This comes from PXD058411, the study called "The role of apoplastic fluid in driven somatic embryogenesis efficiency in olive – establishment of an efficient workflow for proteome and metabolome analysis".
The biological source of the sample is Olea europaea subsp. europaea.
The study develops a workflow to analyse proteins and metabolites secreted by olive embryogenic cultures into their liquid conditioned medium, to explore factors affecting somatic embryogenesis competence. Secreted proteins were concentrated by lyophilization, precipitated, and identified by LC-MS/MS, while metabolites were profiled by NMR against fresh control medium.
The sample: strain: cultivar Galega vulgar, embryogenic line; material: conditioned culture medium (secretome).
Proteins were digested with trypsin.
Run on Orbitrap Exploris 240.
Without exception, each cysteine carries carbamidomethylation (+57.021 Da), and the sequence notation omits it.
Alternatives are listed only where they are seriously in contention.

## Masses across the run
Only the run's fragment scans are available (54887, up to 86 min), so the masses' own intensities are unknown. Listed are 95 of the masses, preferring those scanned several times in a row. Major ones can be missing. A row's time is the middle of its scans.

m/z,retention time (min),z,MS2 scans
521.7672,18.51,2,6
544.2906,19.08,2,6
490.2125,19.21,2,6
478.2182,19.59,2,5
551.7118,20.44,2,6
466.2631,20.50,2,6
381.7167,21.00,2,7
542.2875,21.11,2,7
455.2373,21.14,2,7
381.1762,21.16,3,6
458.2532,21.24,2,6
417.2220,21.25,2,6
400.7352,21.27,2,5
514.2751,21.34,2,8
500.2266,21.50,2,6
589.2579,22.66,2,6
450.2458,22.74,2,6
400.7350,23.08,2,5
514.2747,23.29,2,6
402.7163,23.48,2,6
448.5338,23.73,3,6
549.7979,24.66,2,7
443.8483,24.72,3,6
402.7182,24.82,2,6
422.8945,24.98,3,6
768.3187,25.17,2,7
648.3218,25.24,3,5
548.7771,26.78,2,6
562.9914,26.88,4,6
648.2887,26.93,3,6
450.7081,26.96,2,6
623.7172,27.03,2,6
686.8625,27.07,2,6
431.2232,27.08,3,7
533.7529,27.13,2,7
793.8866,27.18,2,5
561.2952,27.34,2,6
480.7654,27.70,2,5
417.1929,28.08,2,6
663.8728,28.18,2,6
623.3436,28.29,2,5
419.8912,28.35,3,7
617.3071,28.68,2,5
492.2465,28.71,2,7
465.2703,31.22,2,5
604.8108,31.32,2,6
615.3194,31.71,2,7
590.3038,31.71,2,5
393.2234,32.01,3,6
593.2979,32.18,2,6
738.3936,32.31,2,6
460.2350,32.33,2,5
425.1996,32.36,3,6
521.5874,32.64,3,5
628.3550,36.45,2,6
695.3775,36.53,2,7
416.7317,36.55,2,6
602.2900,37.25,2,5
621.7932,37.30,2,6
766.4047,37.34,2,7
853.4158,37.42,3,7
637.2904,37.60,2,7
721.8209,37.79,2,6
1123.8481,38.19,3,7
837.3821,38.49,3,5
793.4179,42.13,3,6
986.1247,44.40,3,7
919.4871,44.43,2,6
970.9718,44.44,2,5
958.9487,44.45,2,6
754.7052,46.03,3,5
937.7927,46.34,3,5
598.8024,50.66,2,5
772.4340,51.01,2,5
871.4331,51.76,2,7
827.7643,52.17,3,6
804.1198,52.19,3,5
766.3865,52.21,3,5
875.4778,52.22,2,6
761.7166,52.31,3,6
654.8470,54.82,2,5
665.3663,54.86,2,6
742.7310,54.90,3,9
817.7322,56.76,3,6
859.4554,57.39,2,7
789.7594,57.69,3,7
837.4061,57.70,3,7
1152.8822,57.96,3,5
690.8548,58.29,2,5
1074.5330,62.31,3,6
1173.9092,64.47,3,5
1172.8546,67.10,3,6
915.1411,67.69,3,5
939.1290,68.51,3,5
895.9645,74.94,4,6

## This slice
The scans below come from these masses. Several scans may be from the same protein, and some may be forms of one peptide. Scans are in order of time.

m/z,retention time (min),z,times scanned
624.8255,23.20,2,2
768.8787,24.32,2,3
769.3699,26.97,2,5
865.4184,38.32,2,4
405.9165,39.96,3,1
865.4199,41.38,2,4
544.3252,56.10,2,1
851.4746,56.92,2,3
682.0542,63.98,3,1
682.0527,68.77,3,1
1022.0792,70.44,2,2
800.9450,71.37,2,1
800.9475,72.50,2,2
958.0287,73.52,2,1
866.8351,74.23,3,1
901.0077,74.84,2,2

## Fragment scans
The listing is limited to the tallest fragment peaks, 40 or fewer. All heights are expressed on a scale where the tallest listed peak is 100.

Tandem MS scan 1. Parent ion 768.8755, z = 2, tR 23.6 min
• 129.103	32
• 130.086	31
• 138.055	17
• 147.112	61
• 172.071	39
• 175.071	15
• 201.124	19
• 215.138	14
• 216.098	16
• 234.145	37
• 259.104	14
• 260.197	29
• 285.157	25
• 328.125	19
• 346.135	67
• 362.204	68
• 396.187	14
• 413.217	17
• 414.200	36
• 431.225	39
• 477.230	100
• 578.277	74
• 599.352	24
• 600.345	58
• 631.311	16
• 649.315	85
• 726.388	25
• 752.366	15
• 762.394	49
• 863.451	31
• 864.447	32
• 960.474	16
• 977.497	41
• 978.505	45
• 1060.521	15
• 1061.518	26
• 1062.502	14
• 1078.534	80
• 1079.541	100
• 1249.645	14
Peak identities: [(147.11, "y1"), (234.15, "y2"), (362.20, "y4"), (477.23, "y5"), (578.28, "y6"), (649.32, "y7"), (762.39, "y8"), (863.45, "y9"), (977.50, "y10"), (1078.53, "y11"), (175.07, "b2"), (346.14, "b4"), (1060.52, "b11"), (129.10, "y1-H2O"), (130.09, "y1-NH3"), (631.31, "y7-H2O"), (960.47, "y10-NH3"), (1061.52, "y11-NH3"), (328.13, "b4-H2O"), (172.07, "internal-NG"), (215.14, "internal-LT"), (216.10, "internal-TN"), (259.10, "internal-SNG"), (285.16, "internal-NGL"), (864.45, "y9 M+1"), (978.51, "y10 M+1"), (1079.54, "y11 M+1")]
Proposed sequence: SSNGLTNTLATDGASK (99%)

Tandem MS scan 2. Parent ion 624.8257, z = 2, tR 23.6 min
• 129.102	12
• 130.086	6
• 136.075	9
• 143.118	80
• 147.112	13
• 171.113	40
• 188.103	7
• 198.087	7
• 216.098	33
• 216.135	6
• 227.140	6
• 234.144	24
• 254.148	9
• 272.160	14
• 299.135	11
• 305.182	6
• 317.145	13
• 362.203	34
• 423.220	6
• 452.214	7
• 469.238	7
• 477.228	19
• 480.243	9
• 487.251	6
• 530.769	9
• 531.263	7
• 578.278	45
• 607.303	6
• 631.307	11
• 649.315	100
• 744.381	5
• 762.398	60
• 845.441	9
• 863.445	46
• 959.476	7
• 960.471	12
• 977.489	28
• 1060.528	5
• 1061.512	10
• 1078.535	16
Compared with scan 1, this peptide measures about 288.10 Da lighter. The peaks in common include scan 1's y4, y5, y6, y7, y8, y9, y10 and y11.
Peak identities: [(147.11, "y1"), (234.14, "y2"), (305.18, "y3"), (362.20, "y4"), (477.23, "y5"), (578.28, "y6"), (649.32, "y7"), (762.40, "y8"), (863.45, "y9"), (977.49, "y10"), (1078.54, "y11"), (171.11, "b2"), (272.16, "b3"), (487.25, "b5"), (129.10, "y1-H2O"), (130.09, "y1-NH3"), (216.14, "y2-H2O"), (631.31, "y7-H2O"), (744.38, "y8-H2O"), (845.44, "y9-H2O"), (423.22, "y9-H2O++"), (959.48, "y10-H2O"), (960.47, "y10-NH3"), (480.24, "y10-H2O++"), (1060.53, "y11-H2O"), (1061.51, "y11-NH3"), (530.77, "y11-H2O++"), (531.26, "y11-NH3++"), (254.15, "b3-H2O"), (469.24, "b5-H2O"), (143.12, "a2"), (188.10, "internal-TN-CO"), (198.09, "internal-TN-H2O"), (216.10, "internal-TN"), (299.14, "internal-TNT-H2O"), (317.15, "internal-TNT")]
Proposed sequence: GLTNTLATDGASK (99%)

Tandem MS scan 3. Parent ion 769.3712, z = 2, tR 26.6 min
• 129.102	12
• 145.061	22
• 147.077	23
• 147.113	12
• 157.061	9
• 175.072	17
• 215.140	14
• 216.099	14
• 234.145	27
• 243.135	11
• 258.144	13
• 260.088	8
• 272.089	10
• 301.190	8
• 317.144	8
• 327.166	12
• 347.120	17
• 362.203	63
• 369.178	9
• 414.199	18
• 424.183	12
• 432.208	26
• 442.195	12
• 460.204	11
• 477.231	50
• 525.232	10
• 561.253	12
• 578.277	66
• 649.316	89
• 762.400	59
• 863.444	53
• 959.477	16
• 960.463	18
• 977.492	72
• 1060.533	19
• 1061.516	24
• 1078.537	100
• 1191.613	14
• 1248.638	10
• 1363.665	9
Compared with scan 1, this peptide measures about 0.99 Da heavier. Shared peaks include scan 1's y4, y5, y6, y7, y8, y9, y10 and y11. Moved by the same mass: scan 1's b4 to 347.12, b11 to 1061.52.
Peak identities: [(147.11, "y1"), (234.15, "y2"), (362.20, "y4"), (477.23, "y5"), (578.28, "y6"), (649.32, "y7"), (762.40, "y8"), (863.44, "y9"), (977.49, "y10"), (1078.54, "y11"), (1191.61, "y12"), (1248.64, "y13"), (1363.67, "y14"), (175.07, "b2"), (347.12, "b4"), (460.20, "b5"), (561.25, "b6"), (960.46, "b10"), (1061.52, "b11"), (129.10, "y1-H2O"), (959.48, "y10-H2O"), (1060.53, "y11-H2O"), (157.06, "b2-H2O"), (272.09, "b3-H2O"), (442.20, "b5-H2O"), (147.08, "a2"), (432.21, "a5"), (215.14, "internal-LT"), (216.10, "internal-TN"), (260.09, "internal-SN(deam)G"), (317.14, "internal-TNT")]
Proposed sequence: SSN(deam)GLTNTLATDGASK (99%)

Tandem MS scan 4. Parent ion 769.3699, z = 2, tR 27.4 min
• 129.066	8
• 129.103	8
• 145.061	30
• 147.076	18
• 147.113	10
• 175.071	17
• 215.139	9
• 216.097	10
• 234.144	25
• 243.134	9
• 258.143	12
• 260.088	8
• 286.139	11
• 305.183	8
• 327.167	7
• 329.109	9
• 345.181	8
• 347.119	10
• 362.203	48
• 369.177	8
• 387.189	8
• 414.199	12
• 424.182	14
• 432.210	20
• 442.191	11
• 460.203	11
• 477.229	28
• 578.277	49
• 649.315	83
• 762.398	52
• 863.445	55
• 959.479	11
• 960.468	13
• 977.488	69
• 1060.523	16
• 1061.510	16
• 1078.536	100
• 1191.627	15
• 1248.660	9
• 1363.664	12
Same precursor as scan 3. Shared peaks include that scan's y6, y7, y8, y9, y10, y11, y12 and y14.
Peak identities: [(147.11, "y1"), (234.14, "y2"), (305.18, "y3"), (362.20, "y4"), (477.23, "y5"), (578.28, "y6"), (649.32, "y7"), (762.40, "y8"), (863.45, "y9"), (977.49, "y10"), (1078.54, "y11"), (1191.63, "y12"), (1363.66, "y14"), (175.07, "b2"), (347.12, "b4"), (460.20, "b5"), (960.47, "b10"), (1061.51, "b11"), (129.10, "y1-H2O"), (345.18, "y4-NH3"), (959.48, "y10-H2O"), (1060.52, "y11-H2O"), (329.11, "b4-H2O"), (442.19, "b5-H2O"), (147.08, "a2"), (432.21, "a5"), (129.07, "internal-GA"), (215.14, "internal-LT"), (216.10, "internal-TN"), (260.09, "internal-SN(deam)G"), (286.14, "internal-N(deam)GL"), (387.19, "internal-N(deam)GLT")]
Proposed sequence: SSN(deam)GLTNTLATDGASK (98%)

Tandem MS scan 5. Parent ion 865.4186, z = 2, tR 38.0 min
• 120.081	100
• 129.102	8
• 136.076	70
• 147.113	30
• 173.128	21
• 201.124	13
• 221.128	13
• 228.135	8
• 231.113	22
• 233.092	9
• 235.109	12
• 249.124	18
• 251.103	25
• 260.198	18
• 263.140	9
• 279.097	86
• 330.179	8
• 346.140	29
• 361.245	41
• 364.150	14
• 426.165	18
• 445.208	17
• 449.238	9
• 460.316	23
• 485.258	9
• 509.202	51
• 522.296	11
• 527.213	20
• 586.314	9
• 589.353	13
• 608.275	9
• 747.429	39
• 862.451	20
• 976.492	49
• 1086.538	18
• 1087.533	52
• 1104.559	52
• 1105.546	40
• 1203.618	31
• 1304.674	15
Peak identities: [(147.11, "y1"), (260.20, "y2"), (361.25, "y3"), (460.32, "y4"), (589.35, "y5"), (747.43, "y7"), (862.45, "y8"), (976.49, "y9"), (1104.56, "y10"), (1203.62, "y11"), (1304.67, "y12"), (279.10, "b2"), (426.17, "b3"), (527.21, "b4"), (129.10, "y1-H2O"), (1086.54, "y10-H2O"), (1087.53, "y10-NH3"), (509.20, "b4-H2O"), (608.28, "b5-H2O"), (251.10, "a2"), (173.13, "internal-TV-CO"), (201.12, "internal-TV"), (221.13, "internal-FT-CO"), (228.14, "internal-VQ"), (231.11, "internal-FT-H2O"), (249.12, "internal-FT"), (346.14, "internal-DFT-H2O"), (364.15, "internal-DFT"), (120.08, "immonium F"), (136.08, "immonium Y")]
Proposed sequence: YDFTVQNDGTEVTLK (99%)

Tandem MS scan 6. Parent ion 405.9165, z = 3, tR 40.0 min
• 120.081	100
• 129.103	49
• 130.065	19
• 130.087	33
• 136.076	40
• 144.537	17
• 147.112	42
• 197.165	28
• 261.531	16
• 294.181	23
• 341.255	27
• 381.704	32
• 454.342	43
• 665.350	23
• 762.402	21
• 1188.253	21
Peak identities: [(147.11, "y1"), (294.18, "y2"), (665.35, "y5"), (762.40, "y6"), (381.70, "y6++"), (341.26, "b3"), (454.34, "b4"), (129.10, "y1-H2O"), (130.09, "y1-NH3"), (120.08, "immonium F")]
Proposed sequence: KVLLPEELFK (99%)

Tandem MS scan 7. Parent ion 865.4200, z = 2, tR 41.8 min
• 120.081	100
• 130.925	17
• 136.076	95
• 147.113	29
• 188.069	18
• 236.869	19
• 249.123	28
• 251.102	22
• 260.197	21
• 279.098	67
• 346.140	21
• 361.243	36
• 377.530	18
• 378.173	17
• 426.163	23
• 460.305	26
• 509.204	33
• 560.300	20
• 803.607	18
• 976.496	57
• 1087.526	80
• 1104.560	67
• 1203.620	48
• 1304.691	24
The same precursor as scan 5, but 4 min later. The peaks in common include scan 5's y1, y2, y3, y4, y9, y10, y11 and y12.
Peak identities: [(147.11, "y1"), (260.20, "y2"), (361.24, "y3"), (460.31, "y4"), (976.50, "y9"), (1104.56, "y10"), (1203.62, "y11"), (1304.69, "y12"), (279.10, "b2"), (426.16, "b3"), (1087.53, "y10-NH3"), (509.20, "b4-H2O"), (251.10, "a2"), (249.12, "internal-FT"), (120.08, "immonium F"), (136.08, "immonium Y")]
Proposed sequence: YDFTVQNDGTEVTLK (99%)

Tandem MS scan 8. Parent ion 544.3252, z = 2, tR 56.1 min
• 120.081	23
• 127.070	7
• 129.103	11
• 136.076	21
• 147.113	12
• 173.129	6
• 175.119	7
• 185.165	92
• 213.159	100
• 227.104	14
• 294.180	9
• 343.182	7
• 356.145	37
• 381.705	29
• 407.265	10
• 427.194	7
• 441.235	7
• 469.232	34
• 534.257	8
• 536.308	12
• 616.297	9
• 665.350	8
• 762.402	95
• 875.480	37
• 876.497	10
Relative to scan 6, this peptide measures about 128.09 Da lighter. Recurring here: scan 6's y1, y2, y5, y6 and y6++. Shifted by that mass: that scan's b3 to 213.16 (b2 here).
Peak identities: [(147.11, "y1"), (294.18, "y2"), (407.27, "y3"), (536.31, "y4"), (665.35, "y5"), (762.40, "y6"), (381.71, "y6++"), (875.48, "y7"), (213.16, "b2"), (129.10, "y1-H2O"), (185.17, "a2"), (227.10, "internal-PE"), (356.15, "internal-PEE"), (616.30, "internal-PEELF"), (120.08, "immonium F")]
Proposed sequence: VLLPEELFK (99%)

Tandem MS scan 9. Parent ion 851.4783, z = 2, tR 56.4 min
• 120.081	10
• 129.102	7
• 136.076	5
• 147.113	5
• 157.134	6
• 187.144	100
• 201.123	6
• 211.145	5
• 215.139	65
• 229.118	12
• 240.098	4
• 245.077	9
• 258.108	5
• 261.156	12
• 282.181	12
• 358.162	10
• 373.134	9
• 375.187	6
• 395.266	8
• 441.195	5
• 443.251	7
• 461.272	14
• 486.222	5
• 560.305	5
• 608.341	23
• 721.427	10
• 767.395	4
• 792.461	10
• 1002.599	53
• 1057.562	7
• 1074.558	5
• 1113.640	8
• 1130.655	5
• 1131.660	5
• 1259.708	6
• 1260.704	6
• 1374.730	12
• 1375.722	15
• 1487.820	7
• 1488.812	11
Peak identities: [(147.11, "y1"), (261.16, "y2"), (461.27, "y4"), (608.34, "y5"), (721.43, "y6"), (792.46, "y7"), (1002.60, "y9"), (1130.66, "y10"), (1259.71, "y11"), (1374.73, "y12"), (1487.82, "y13"), (215.14, "b2"), (443.25, "b4"), (129.10, "y1-H2O"), (1113.64, "y10-NH3"), (187.14, "a2"), (201.12, "internal-SL"), (211.15, "internal-PL"), (229.12, "internal-ID"), (240.10, "internal-EQ-H2O"), (245.08, "internal-DE"), (258.11, "internal-EQ"), (282.18, "internal-PLA"), (358.16, "internal-IDE"), (373.13, "internal-DEQ"), (395.27, "internal-PLAI"), (486.22, "internal-IDEQ"), (120.08, "immonium F"), (1131.66, "y10 M+1"), (1260.70, "y11 M+1"), (1375.72, "y12 M+1"), (1488.81, "y13 M+1")]
Proposed sequence: TIIDEQPLAIFSLNK (99%)

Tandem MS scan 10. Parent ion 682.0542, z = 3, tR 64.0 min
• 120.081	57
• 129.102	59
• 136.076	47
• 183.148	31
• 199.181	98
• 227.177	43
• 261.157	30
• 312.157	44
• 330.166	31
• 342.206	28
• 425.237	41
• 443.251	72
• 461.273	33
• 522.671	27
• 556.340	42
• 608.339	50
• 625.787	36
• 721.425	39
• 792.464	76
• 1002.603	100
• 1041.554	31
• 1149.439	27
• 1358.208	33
Peak identities: [(261.16, "y2"), (461.27, "y4"), (608.34, "y5"), (721.43, "y6"), (792.46, "y7"), (1002.60, "y9"), (227.18, "b2"), (342.21, "b3"), (443.25, "b4"), (556.34, "b5"), (1041.55, "b9"), (129.10, "y1-H2O"), (425.24, "b4-H2O"), (199.18, "a2"), (312.16, "internal-IDT-H2O"), (330.17, "internal-IDT"), (120.08, "immonium F")]
Proposed sequence: IIDTIIDEQPLAIFSLNK with an M+1 precursor (99%)

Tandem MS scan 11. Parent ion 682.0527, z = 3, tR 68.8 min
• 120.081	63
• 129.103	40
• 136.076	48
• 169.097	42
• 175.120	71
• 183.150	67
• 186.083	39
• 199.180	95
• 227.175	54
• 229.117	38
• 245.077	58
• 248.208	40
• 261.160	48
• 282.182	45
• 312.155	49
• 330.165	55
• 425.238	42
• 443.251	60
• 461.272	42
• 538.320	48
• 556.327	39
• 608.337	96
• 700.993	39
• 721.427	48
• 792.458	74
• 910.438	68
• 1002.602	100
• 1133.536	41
Peak identities: [(261.16, "y2"), (461.27, "y4"), (608.34, "y5"), (721.43, "y6"), (792.46, "y7"), (1002.60, "y9"), (227.18, "b2"), (443.25, "b4"), (556.33, "b5"), (129.10, "y1-H2O"), (425.24, "b4-H2O"), (538.32, "b5-H2O"), (199.18, "a2"), (229.12, "internal-ID"), (245.08, "internal-DE"), (282.18, "internal-PLA"), (312.16, "internal-IDT-H2O"), (330.17, "internal-IDT"), (120.08, "immonium F")]
Proposed sequence: IIDTIIDEQPLAIFSLNK with an M+1 precursor (99%)

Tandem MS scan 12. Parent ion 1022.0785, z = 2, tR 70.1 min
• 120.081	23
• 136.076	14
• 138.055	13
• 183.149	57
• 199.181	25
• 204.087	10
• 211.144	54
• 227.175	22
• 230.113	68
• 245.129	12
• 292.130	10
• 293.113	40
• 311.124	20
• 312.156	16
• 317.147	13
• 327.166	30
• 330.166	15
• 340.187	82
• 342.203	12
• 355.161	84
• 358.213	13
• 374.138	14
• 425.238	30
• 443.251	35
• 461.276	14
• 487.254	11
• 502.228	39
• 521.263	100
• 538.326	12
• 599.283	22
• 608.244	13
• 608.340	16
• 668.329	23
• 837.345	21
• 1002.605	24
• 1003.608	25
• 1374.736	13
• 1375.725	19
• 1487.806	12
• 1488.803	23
Relative to scan 9, the neutral mass is about 341.20 Da heavier. Recurring here: that scan's y4, y5, y9, y12 and y13.
Peak identities: [(461.28, "y4"), (608.34, "y5"), (1002.61, "y9"), (1374.74, "y12"), (1487.81, "y13"), (227.18, "b2"), (342.20, "b3"), (443.25, "b4"), (425.24, "b4-H2O"), (538.33, "b5-H2O"), (199.18, "a2"), (312.16, "internal-IDT-H2O"), (330.17, "internal-IDT"), (355.16, "internal-EQP"), (120.08, "immonium F"), (1003.61, "y9 M+1")]
Proposed sequence: IIDTIIDEQPLAIFSLNK (90%)

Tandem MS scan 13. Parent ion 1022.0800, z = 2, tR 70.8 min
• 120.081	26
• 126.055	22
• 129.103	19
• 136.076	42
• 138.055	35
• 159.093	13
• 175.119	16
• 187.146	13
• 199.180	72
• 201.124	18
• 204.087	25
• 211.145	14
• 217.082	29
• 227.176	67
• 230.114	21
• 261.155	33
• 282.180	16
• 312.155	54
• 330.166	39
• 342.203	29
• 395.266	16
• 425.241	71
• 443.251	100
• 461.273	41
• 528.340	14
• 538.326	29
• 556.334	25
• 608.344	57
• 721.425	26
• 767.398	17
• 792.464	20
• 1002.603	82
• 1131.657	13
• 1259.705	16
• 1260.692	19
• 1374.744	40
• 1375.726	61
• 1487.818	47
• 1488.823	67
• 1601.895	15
The same precursor as scan 12. Recurring here: scan 12's b2, b3, b4, y4, y5, y9, y12 and y13.
Peak identities: [(261.16, "y2"), (461.27, "y4"), (608.34, "y5"), (721.43, "y6"), (792.46, "y7"), (1002.60, "y9"), (1259.71, "y11"), (1374.74, "y12"), (1487.82, "y13"), (227.18, "b2"), (342.20, "b3"), (443.25, "b4"), (556.33, "b5"), (129.10, "y1-H2O"), (425.24, "b4-H2O"), (538.33, "b5-H2O"), (199.18, "a2"), (528.34, "a5"), (201.12, "internal-SL"), (211.15, "internal-PL"), (217.08, "internal-DT"), (282.18, "internal-PLA"), (312.16, "internal-IDT-H2O"), (330.17, "internal-IDT"), (395.27, "internal-PLAI"), (120.08, "immonium F"), (1488.82, "y13 M+1")]
Proposed sequence: IIDTIIDEQPLAIFSLNK (99%)

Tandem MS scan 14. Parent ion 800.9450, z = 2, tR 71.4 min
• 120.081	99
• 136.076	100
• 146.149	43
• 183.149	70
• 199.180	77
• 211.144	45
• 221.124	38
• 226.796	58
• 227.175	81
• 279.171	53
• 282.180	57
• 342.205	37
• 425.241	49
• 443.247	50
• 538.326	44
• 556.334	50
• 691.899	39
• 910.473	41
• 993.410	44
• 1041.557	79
Against scan 12, the neutral mass is about 442.27 Da lighter. Recurring here: that scan's b2, b3 and b4.
Peak identities: [(279.17, "y2"), (227.18, "b2"), (342.21, "b3"), (443.25, "b4"), (556.33, "b5"), (1041.56, "b9"), (425.24, "b4-H2O"), (538.33, "b5-H2O"), (199.18, "a2"), (183.15, "internal-PL-CO"), (211.14, "internal-PL"), (282.18, "internal-PLA"), (120.08, "immonium F")]
Proposed sequence: IIDTIIDEQPLAIF (90%)

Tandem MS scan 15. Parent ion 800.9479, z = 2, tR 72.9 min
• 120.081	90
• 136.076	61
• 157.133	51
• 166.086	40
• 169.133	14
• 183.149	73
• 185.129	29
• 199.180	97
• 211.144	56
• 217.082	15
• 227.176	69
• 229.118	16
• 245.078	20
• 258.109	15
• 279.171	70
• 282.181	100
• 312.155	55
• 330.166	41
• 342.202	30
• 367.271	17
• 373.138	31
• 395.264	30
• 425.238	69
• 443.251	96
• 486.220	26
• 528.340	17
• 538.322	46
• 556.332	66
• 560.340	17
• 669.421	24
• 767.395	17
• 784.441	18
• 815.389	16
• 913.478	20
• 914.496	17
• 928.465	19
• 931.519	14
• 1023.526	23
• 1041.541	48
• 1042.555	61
The same precursor as scan 14, but 2 min later. The peaks in common include scan 14's b2, b3, b4, b5, b9 and y2.
Peak identities: [(166.09, "y1"), (279.17, "y2"), (560.34, "y5"), (227.18, "b2"), (342.20, "b3"), (443.25, "b4"), (556.33, "b5"), (669.42, "b6"), (784.44, "b7"), (913.48, "b8"), (1041.54, "b9"), (425.24, "b4-H2O"), (538.32, "b5-H2O"), (1023.53, "b9-H2O"), (199.18, "a2"), (528.34, "a5"), (157.13, "internal-LA-CO"), (183.15, "internal-PL-CO"), (185.13, "internal-LA"), (211.14, "internal-PL"), (217.08, "internal-DT"), (229.12, "internal-ID"), (245.08, "internal-DE"), (258.11, "internal-EQ"), (282.18, "internal-PLA"), (312.16, "internal-IDT-H2O"), (330.17, "internal-IDT"), (373.14, "internal-DEQ"), (395.26, "internal-PLAI"), (486.22, "internal-IDEQ"), (120.08, "immonium F")]
Proposed sequence: IIDTIIDEQPLAIF (99%)

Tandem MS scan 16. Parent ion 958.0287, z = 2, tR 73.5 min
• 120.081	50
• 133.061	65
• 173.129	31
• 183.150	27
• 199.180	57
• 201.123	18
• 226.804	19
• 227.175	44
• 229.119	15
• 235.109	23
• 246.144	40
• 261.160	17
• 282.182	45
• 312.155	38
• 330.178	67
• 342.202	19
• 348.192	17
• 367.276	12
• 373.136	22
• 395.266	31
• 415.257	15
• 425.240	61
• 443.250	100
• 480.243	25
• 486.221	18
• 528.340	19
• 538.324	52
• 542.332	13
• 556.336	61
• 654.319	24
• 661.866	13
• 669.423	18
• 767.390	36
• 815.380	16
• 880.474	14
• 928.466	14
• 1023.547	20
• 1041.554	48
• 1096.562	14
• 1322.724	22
Against scan 12, the neutral mass is about 128.10 Da lighter. Recurring here: that scan's b2, b3 and b4. Moved by the same mass: that scan's y5 to 480.24 (y4 here).
Peak identities: [(133.06, "y1"), (246.14, "y2"), (480.24, "y4"), (227.18, "b2"), (342.20, "b3"), (443.25, "b4"), (556.34, "b5"), (669.42, "b6"), (1041.55, "b9"), (1322.72, "b12"), (229.12, "y2-NH3"), (425.24, "b4-H2O"), (538.32, "b5-H2O"), (1023.55, "b9-H2O"), (199.18, "a2"), (415.26, "a4"), (528.34, "a5"), (173.13, "internal-SL-CO"), (201.12, "internal-SL"), (235.11, "internal-FS"), (261.16, "internal-IF"), (282.18, "internal-PLA"), (330.18, "internal-IFS-H2O"), (348.19, "internal-IFS"), (373.14, "internal-DEQ"), (395.27, "internal-PLAI"), (486.22, "internal-IDEQ"), (542.33, "internal-PLAIF"), (120.08, "immonium F")]
Proposed sequence: IIDTIIDEQPLAIFSLN (99%)

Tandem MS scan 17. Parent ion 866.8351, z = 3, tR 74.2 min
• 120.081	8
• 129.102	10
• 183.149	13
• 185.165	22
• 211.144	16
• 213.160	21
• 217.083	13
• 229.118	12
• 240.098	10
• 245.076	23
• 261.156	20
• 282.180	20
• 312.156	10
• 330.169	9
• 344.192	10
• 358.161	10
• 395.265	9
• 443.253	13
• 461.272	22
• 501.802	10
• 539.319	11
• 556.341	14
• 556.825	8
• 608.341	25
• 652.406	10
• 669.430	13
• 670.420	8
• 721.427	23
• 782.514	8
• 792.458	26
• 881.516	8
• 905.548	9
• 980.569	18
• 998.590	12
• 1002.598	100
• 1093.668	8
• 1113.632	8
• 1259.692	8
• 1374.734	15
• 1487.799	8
Relative to scan 13, the neutral mass is about 555.34 Da heavier. Shared peaks include that scan's y4, y5, y6, y7, y9, y11, y12 and y13. Moved by the same mass: that scan's b2 to 782.51 (b7 here), b4 to 998.59 (b9 here).
Peak identities: [(261.16, "y2"), (461.27, "y4"), (608.34, "y5"), (721.43, "y6"), (792.46, "y7"), (905.55, "y8"), (1002.60, "y9"), (501.80, "y9++"), (1259.69, "y11"), (1374.73, "y12"), (1487.80, "y13"), (213.16, "b2"), (556.34, "b5"), (669.43, "b6"), (782.51, "b7"), (998.59, "b9"), (129.10, "y1-H2O"), (1113.63, "y10-NH3"), (556.83, "y10-H2O++"), (539.32, "b5-NH3"), (652.41, "b6-NH3"), (980.57, "b9-H2O"), (1093.67, "b10-H2O"), (185.17, "a2"), (183.15, "internal-PL-CO"), (211.14, "internal-PL"), (217.08, "internal-DT"), (229.12, "internal-ID"), (245.08, "internal-DE"), (282.18, "internal-PLA"), (312.16, "internal-IDT-H2O"), (330.17, "internal-IDT"), (344.19, "internal-TAK(carb)"), (358.16, "internal-IDE"), (395.27, "internal-PLAI"), (443.25, "internal-IIDT"), (120.08, "immonium F")]
Proposed sequence: LVTAK(carb)IIDTIIDEQPLAIFSLNK (90%)

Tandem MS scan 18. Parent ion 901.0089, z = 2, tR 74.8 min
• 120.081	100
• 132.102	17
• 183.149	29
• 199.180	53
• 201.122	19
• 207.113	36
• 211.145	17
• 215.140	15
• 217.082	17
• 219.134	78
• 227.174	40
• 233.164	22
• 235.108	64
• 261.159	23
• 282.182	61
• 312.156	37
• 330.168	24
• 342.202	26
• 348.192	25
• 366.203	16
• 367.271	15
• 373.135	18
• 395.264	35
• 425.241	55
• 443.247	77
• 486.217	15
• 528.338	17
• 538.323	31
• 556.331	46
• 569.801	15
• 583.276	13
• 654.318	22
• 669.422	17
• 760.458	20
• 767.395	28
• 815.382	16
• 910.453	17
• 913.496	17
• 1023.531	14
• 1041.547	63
Against scan 16, the neutral mass is about 114.04 Da lighter. The peaks in common include scan 16's b2, b3, b4, b5, b6 and b9. Shifted by that mass: scan 16's y2 to 132.10 (y1 here), y4 to 366.20 (y3 here).
Peak identities: [(132.10, "y1"), (219.13, "y2"), (366.20, "y3"), (760.46, "y7"), (227.17, "b2"), (342.20, "b3"), (443.25, "b4"), (556.33, "b5"), (669.42, "b6"), (913.50, "b8"), (1041.55, "b9"), (201.12, "y2-H2O"), (348.19, "y3-H2O"), (425.24, "b4-H2O"), (538.32, "b5-H2O"), (1023.53, "b9-H2O"), (199.18, "a2"), (528.34, "a5"), (183.15, "internal-PL-CO"), (207.11, "internal-FS-CO"), (211.15, "internal-PL"), (215.14, "internal-TI"), (217.08, "internal-DT"), (233.16, "internal-IF-CO"), (235.11, "internal-FS"), (261.16, "internal-IF"), (282.18, "internal-PLA"), (312.16, "internal-IDT-H2O"), (330.17, "internal-IDT"), (373.14, "internal-DEQ"), (395.26, "internal-PLAI"), (486.22, "internal-IDEQ"), (120.08, "immonium F")]
Proposed sequence: IIDTIIDEQPLAIFSL (99%)

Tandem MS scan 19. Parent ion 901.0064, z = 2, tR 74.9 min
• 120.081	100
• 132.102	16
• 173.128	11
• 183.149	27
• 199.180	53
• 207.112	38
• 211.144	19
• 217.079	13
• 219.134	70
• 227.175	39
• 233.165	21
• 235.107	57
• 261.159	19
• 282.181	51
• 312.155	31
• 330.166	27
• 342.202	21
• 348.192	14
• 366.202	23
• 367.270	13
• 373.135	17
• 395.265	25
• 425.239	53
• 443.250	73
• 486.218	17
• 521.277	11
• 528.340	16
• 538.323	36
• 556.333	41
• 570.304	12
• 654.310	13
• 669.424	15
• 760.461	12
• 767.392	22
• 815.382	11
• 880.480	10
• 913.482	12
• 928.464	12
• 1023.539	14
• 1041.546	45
The same precursor as scan 18 and at about the same time. Recurring here: scan 18's b5, b6, b8, b9, y1, y2, y3 and y7.
Peak identities: [(132.10, "y1"), (219.13, "y2"), (366.20, "y3"), (760.46, "y7"), (227.18, "b2"), (342.20, "b3"), (443.25, "b4"), (556.33, "b5"), (669.42, "b6"), (913.48, "b8"), (1041.55, "b9"), (348.19, "y3-H2O"), (425.24, "b4-H2O"), (538.32, "b5-H2O"), (1023.54, "b9-H2O"), (199.18, "a2"), (528.34, "a5"), (183.15, "internal-PL-CO"), (207.11, "internal-FS-CO"), (211.14, "internal-PL"), (233.17, "internal-IF-CO"), (235.11, "internal-FS"), (261.16, "internal-IF"), (282.18, "internal-PLA"), (312.16, "internal-IDT-H2O"), (330.17, "internal-IDT"), (373.14, "internal-DEQ"), (395.27, "internal-PLAI"), (486.22, "internal-IDEQ"), (120.08, "immonium F")]
Proposed sequence: IIDTIIDEQPLAIFSL (99%)

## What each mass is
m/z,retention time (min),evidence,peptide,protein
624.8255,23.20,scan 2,GLTNTLATDGASK,Fasciclin-like arabinogalactan 1 (A0A8S0SSC1)
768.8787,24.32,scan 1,SSNGLTNTLATDGASK,Fasciclin-like arabinogalactan 1 (A0A8S0SSC1)
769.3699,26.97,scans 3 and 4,SSN(deam)GLTNTLATDGASK,Fasciclin-like arabinogalactan 1 (A0A8S0SSC1)
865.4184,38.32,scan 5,YDFTVQNDGTEVTLK,Fasciclin-like arabinogalactan 1 (A0A8S0SSC1)
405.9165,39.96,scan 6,KVLLPEELFK,Fasciclin-like arabinogalactan 1 (A0A8S0SSC1)
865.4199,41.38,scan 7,YDFTVQNDGTEVTLK,Fasciclin-like arabinogalactan 1 (A0A8S0SSC1)
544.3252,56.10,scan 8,VLLPEELFK,Fasciclin-like arabinogalactan 1 (A0A8S0SSC1)
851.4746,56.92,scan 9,TIIDEQPLAIFSLNK,Fasciclin-like arabinogalactan 1 (A0A8S0SSC1)
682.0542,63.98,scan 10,IIDTIIDEQPLAIFSLNK with an M+1 precursor,Fasciclin-like arabinogalactan 1 (A0A8S0SSC1)
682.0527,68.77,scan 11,IIDTIIDEQPLAIFSLNK with an M+1 precursor,Fasciclin-like arabinogalactan 1 (A0A8S0SSC1)
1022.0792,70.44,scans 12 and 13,IIDTIIDEQPLAIFSLNK,Fasciclin-like arabinogalactan 1 (A0A8S0SSC1)
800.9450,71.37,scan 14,IIDTIIDEQPLAIF,Fasciclin-like arabinogalactan 1 (A0A8S0SSC1)
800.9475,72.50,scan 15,IIDTIIDEQPLAIF,Fasciclin-like arabinogalactan 1 (A0A8S0SSC1)
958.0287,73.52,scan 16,IIDTIIDEQPLAIFSLN,Fasciclin-like arabinogalactan 1 (A0A8S0SSC1)
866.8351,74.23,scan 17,LVTAK(carb)IIDTIIDEQPLAIFSLNK,Fasciclin-like arabinogalactan 1 (A0A8S0SSC1)
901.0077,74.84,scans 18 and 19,IIDTIIDEQPLAIFSL,Fasciclin-like arabinogalactan 1 (A0A8S0SSC1)

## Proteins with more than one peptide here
- Scans 1, 2, 3, 4, 5, 6, 7, 8, 9, 10, 11, 12, 13, 14, 15, 16, 17, 18 and 19: 11 peptides of Fasciclin-like arabinogalactan 1 (OLEA9_A015667, A0A8S0SSC1). These scans cover residues 265-295 and 298-329 of its 407 residues.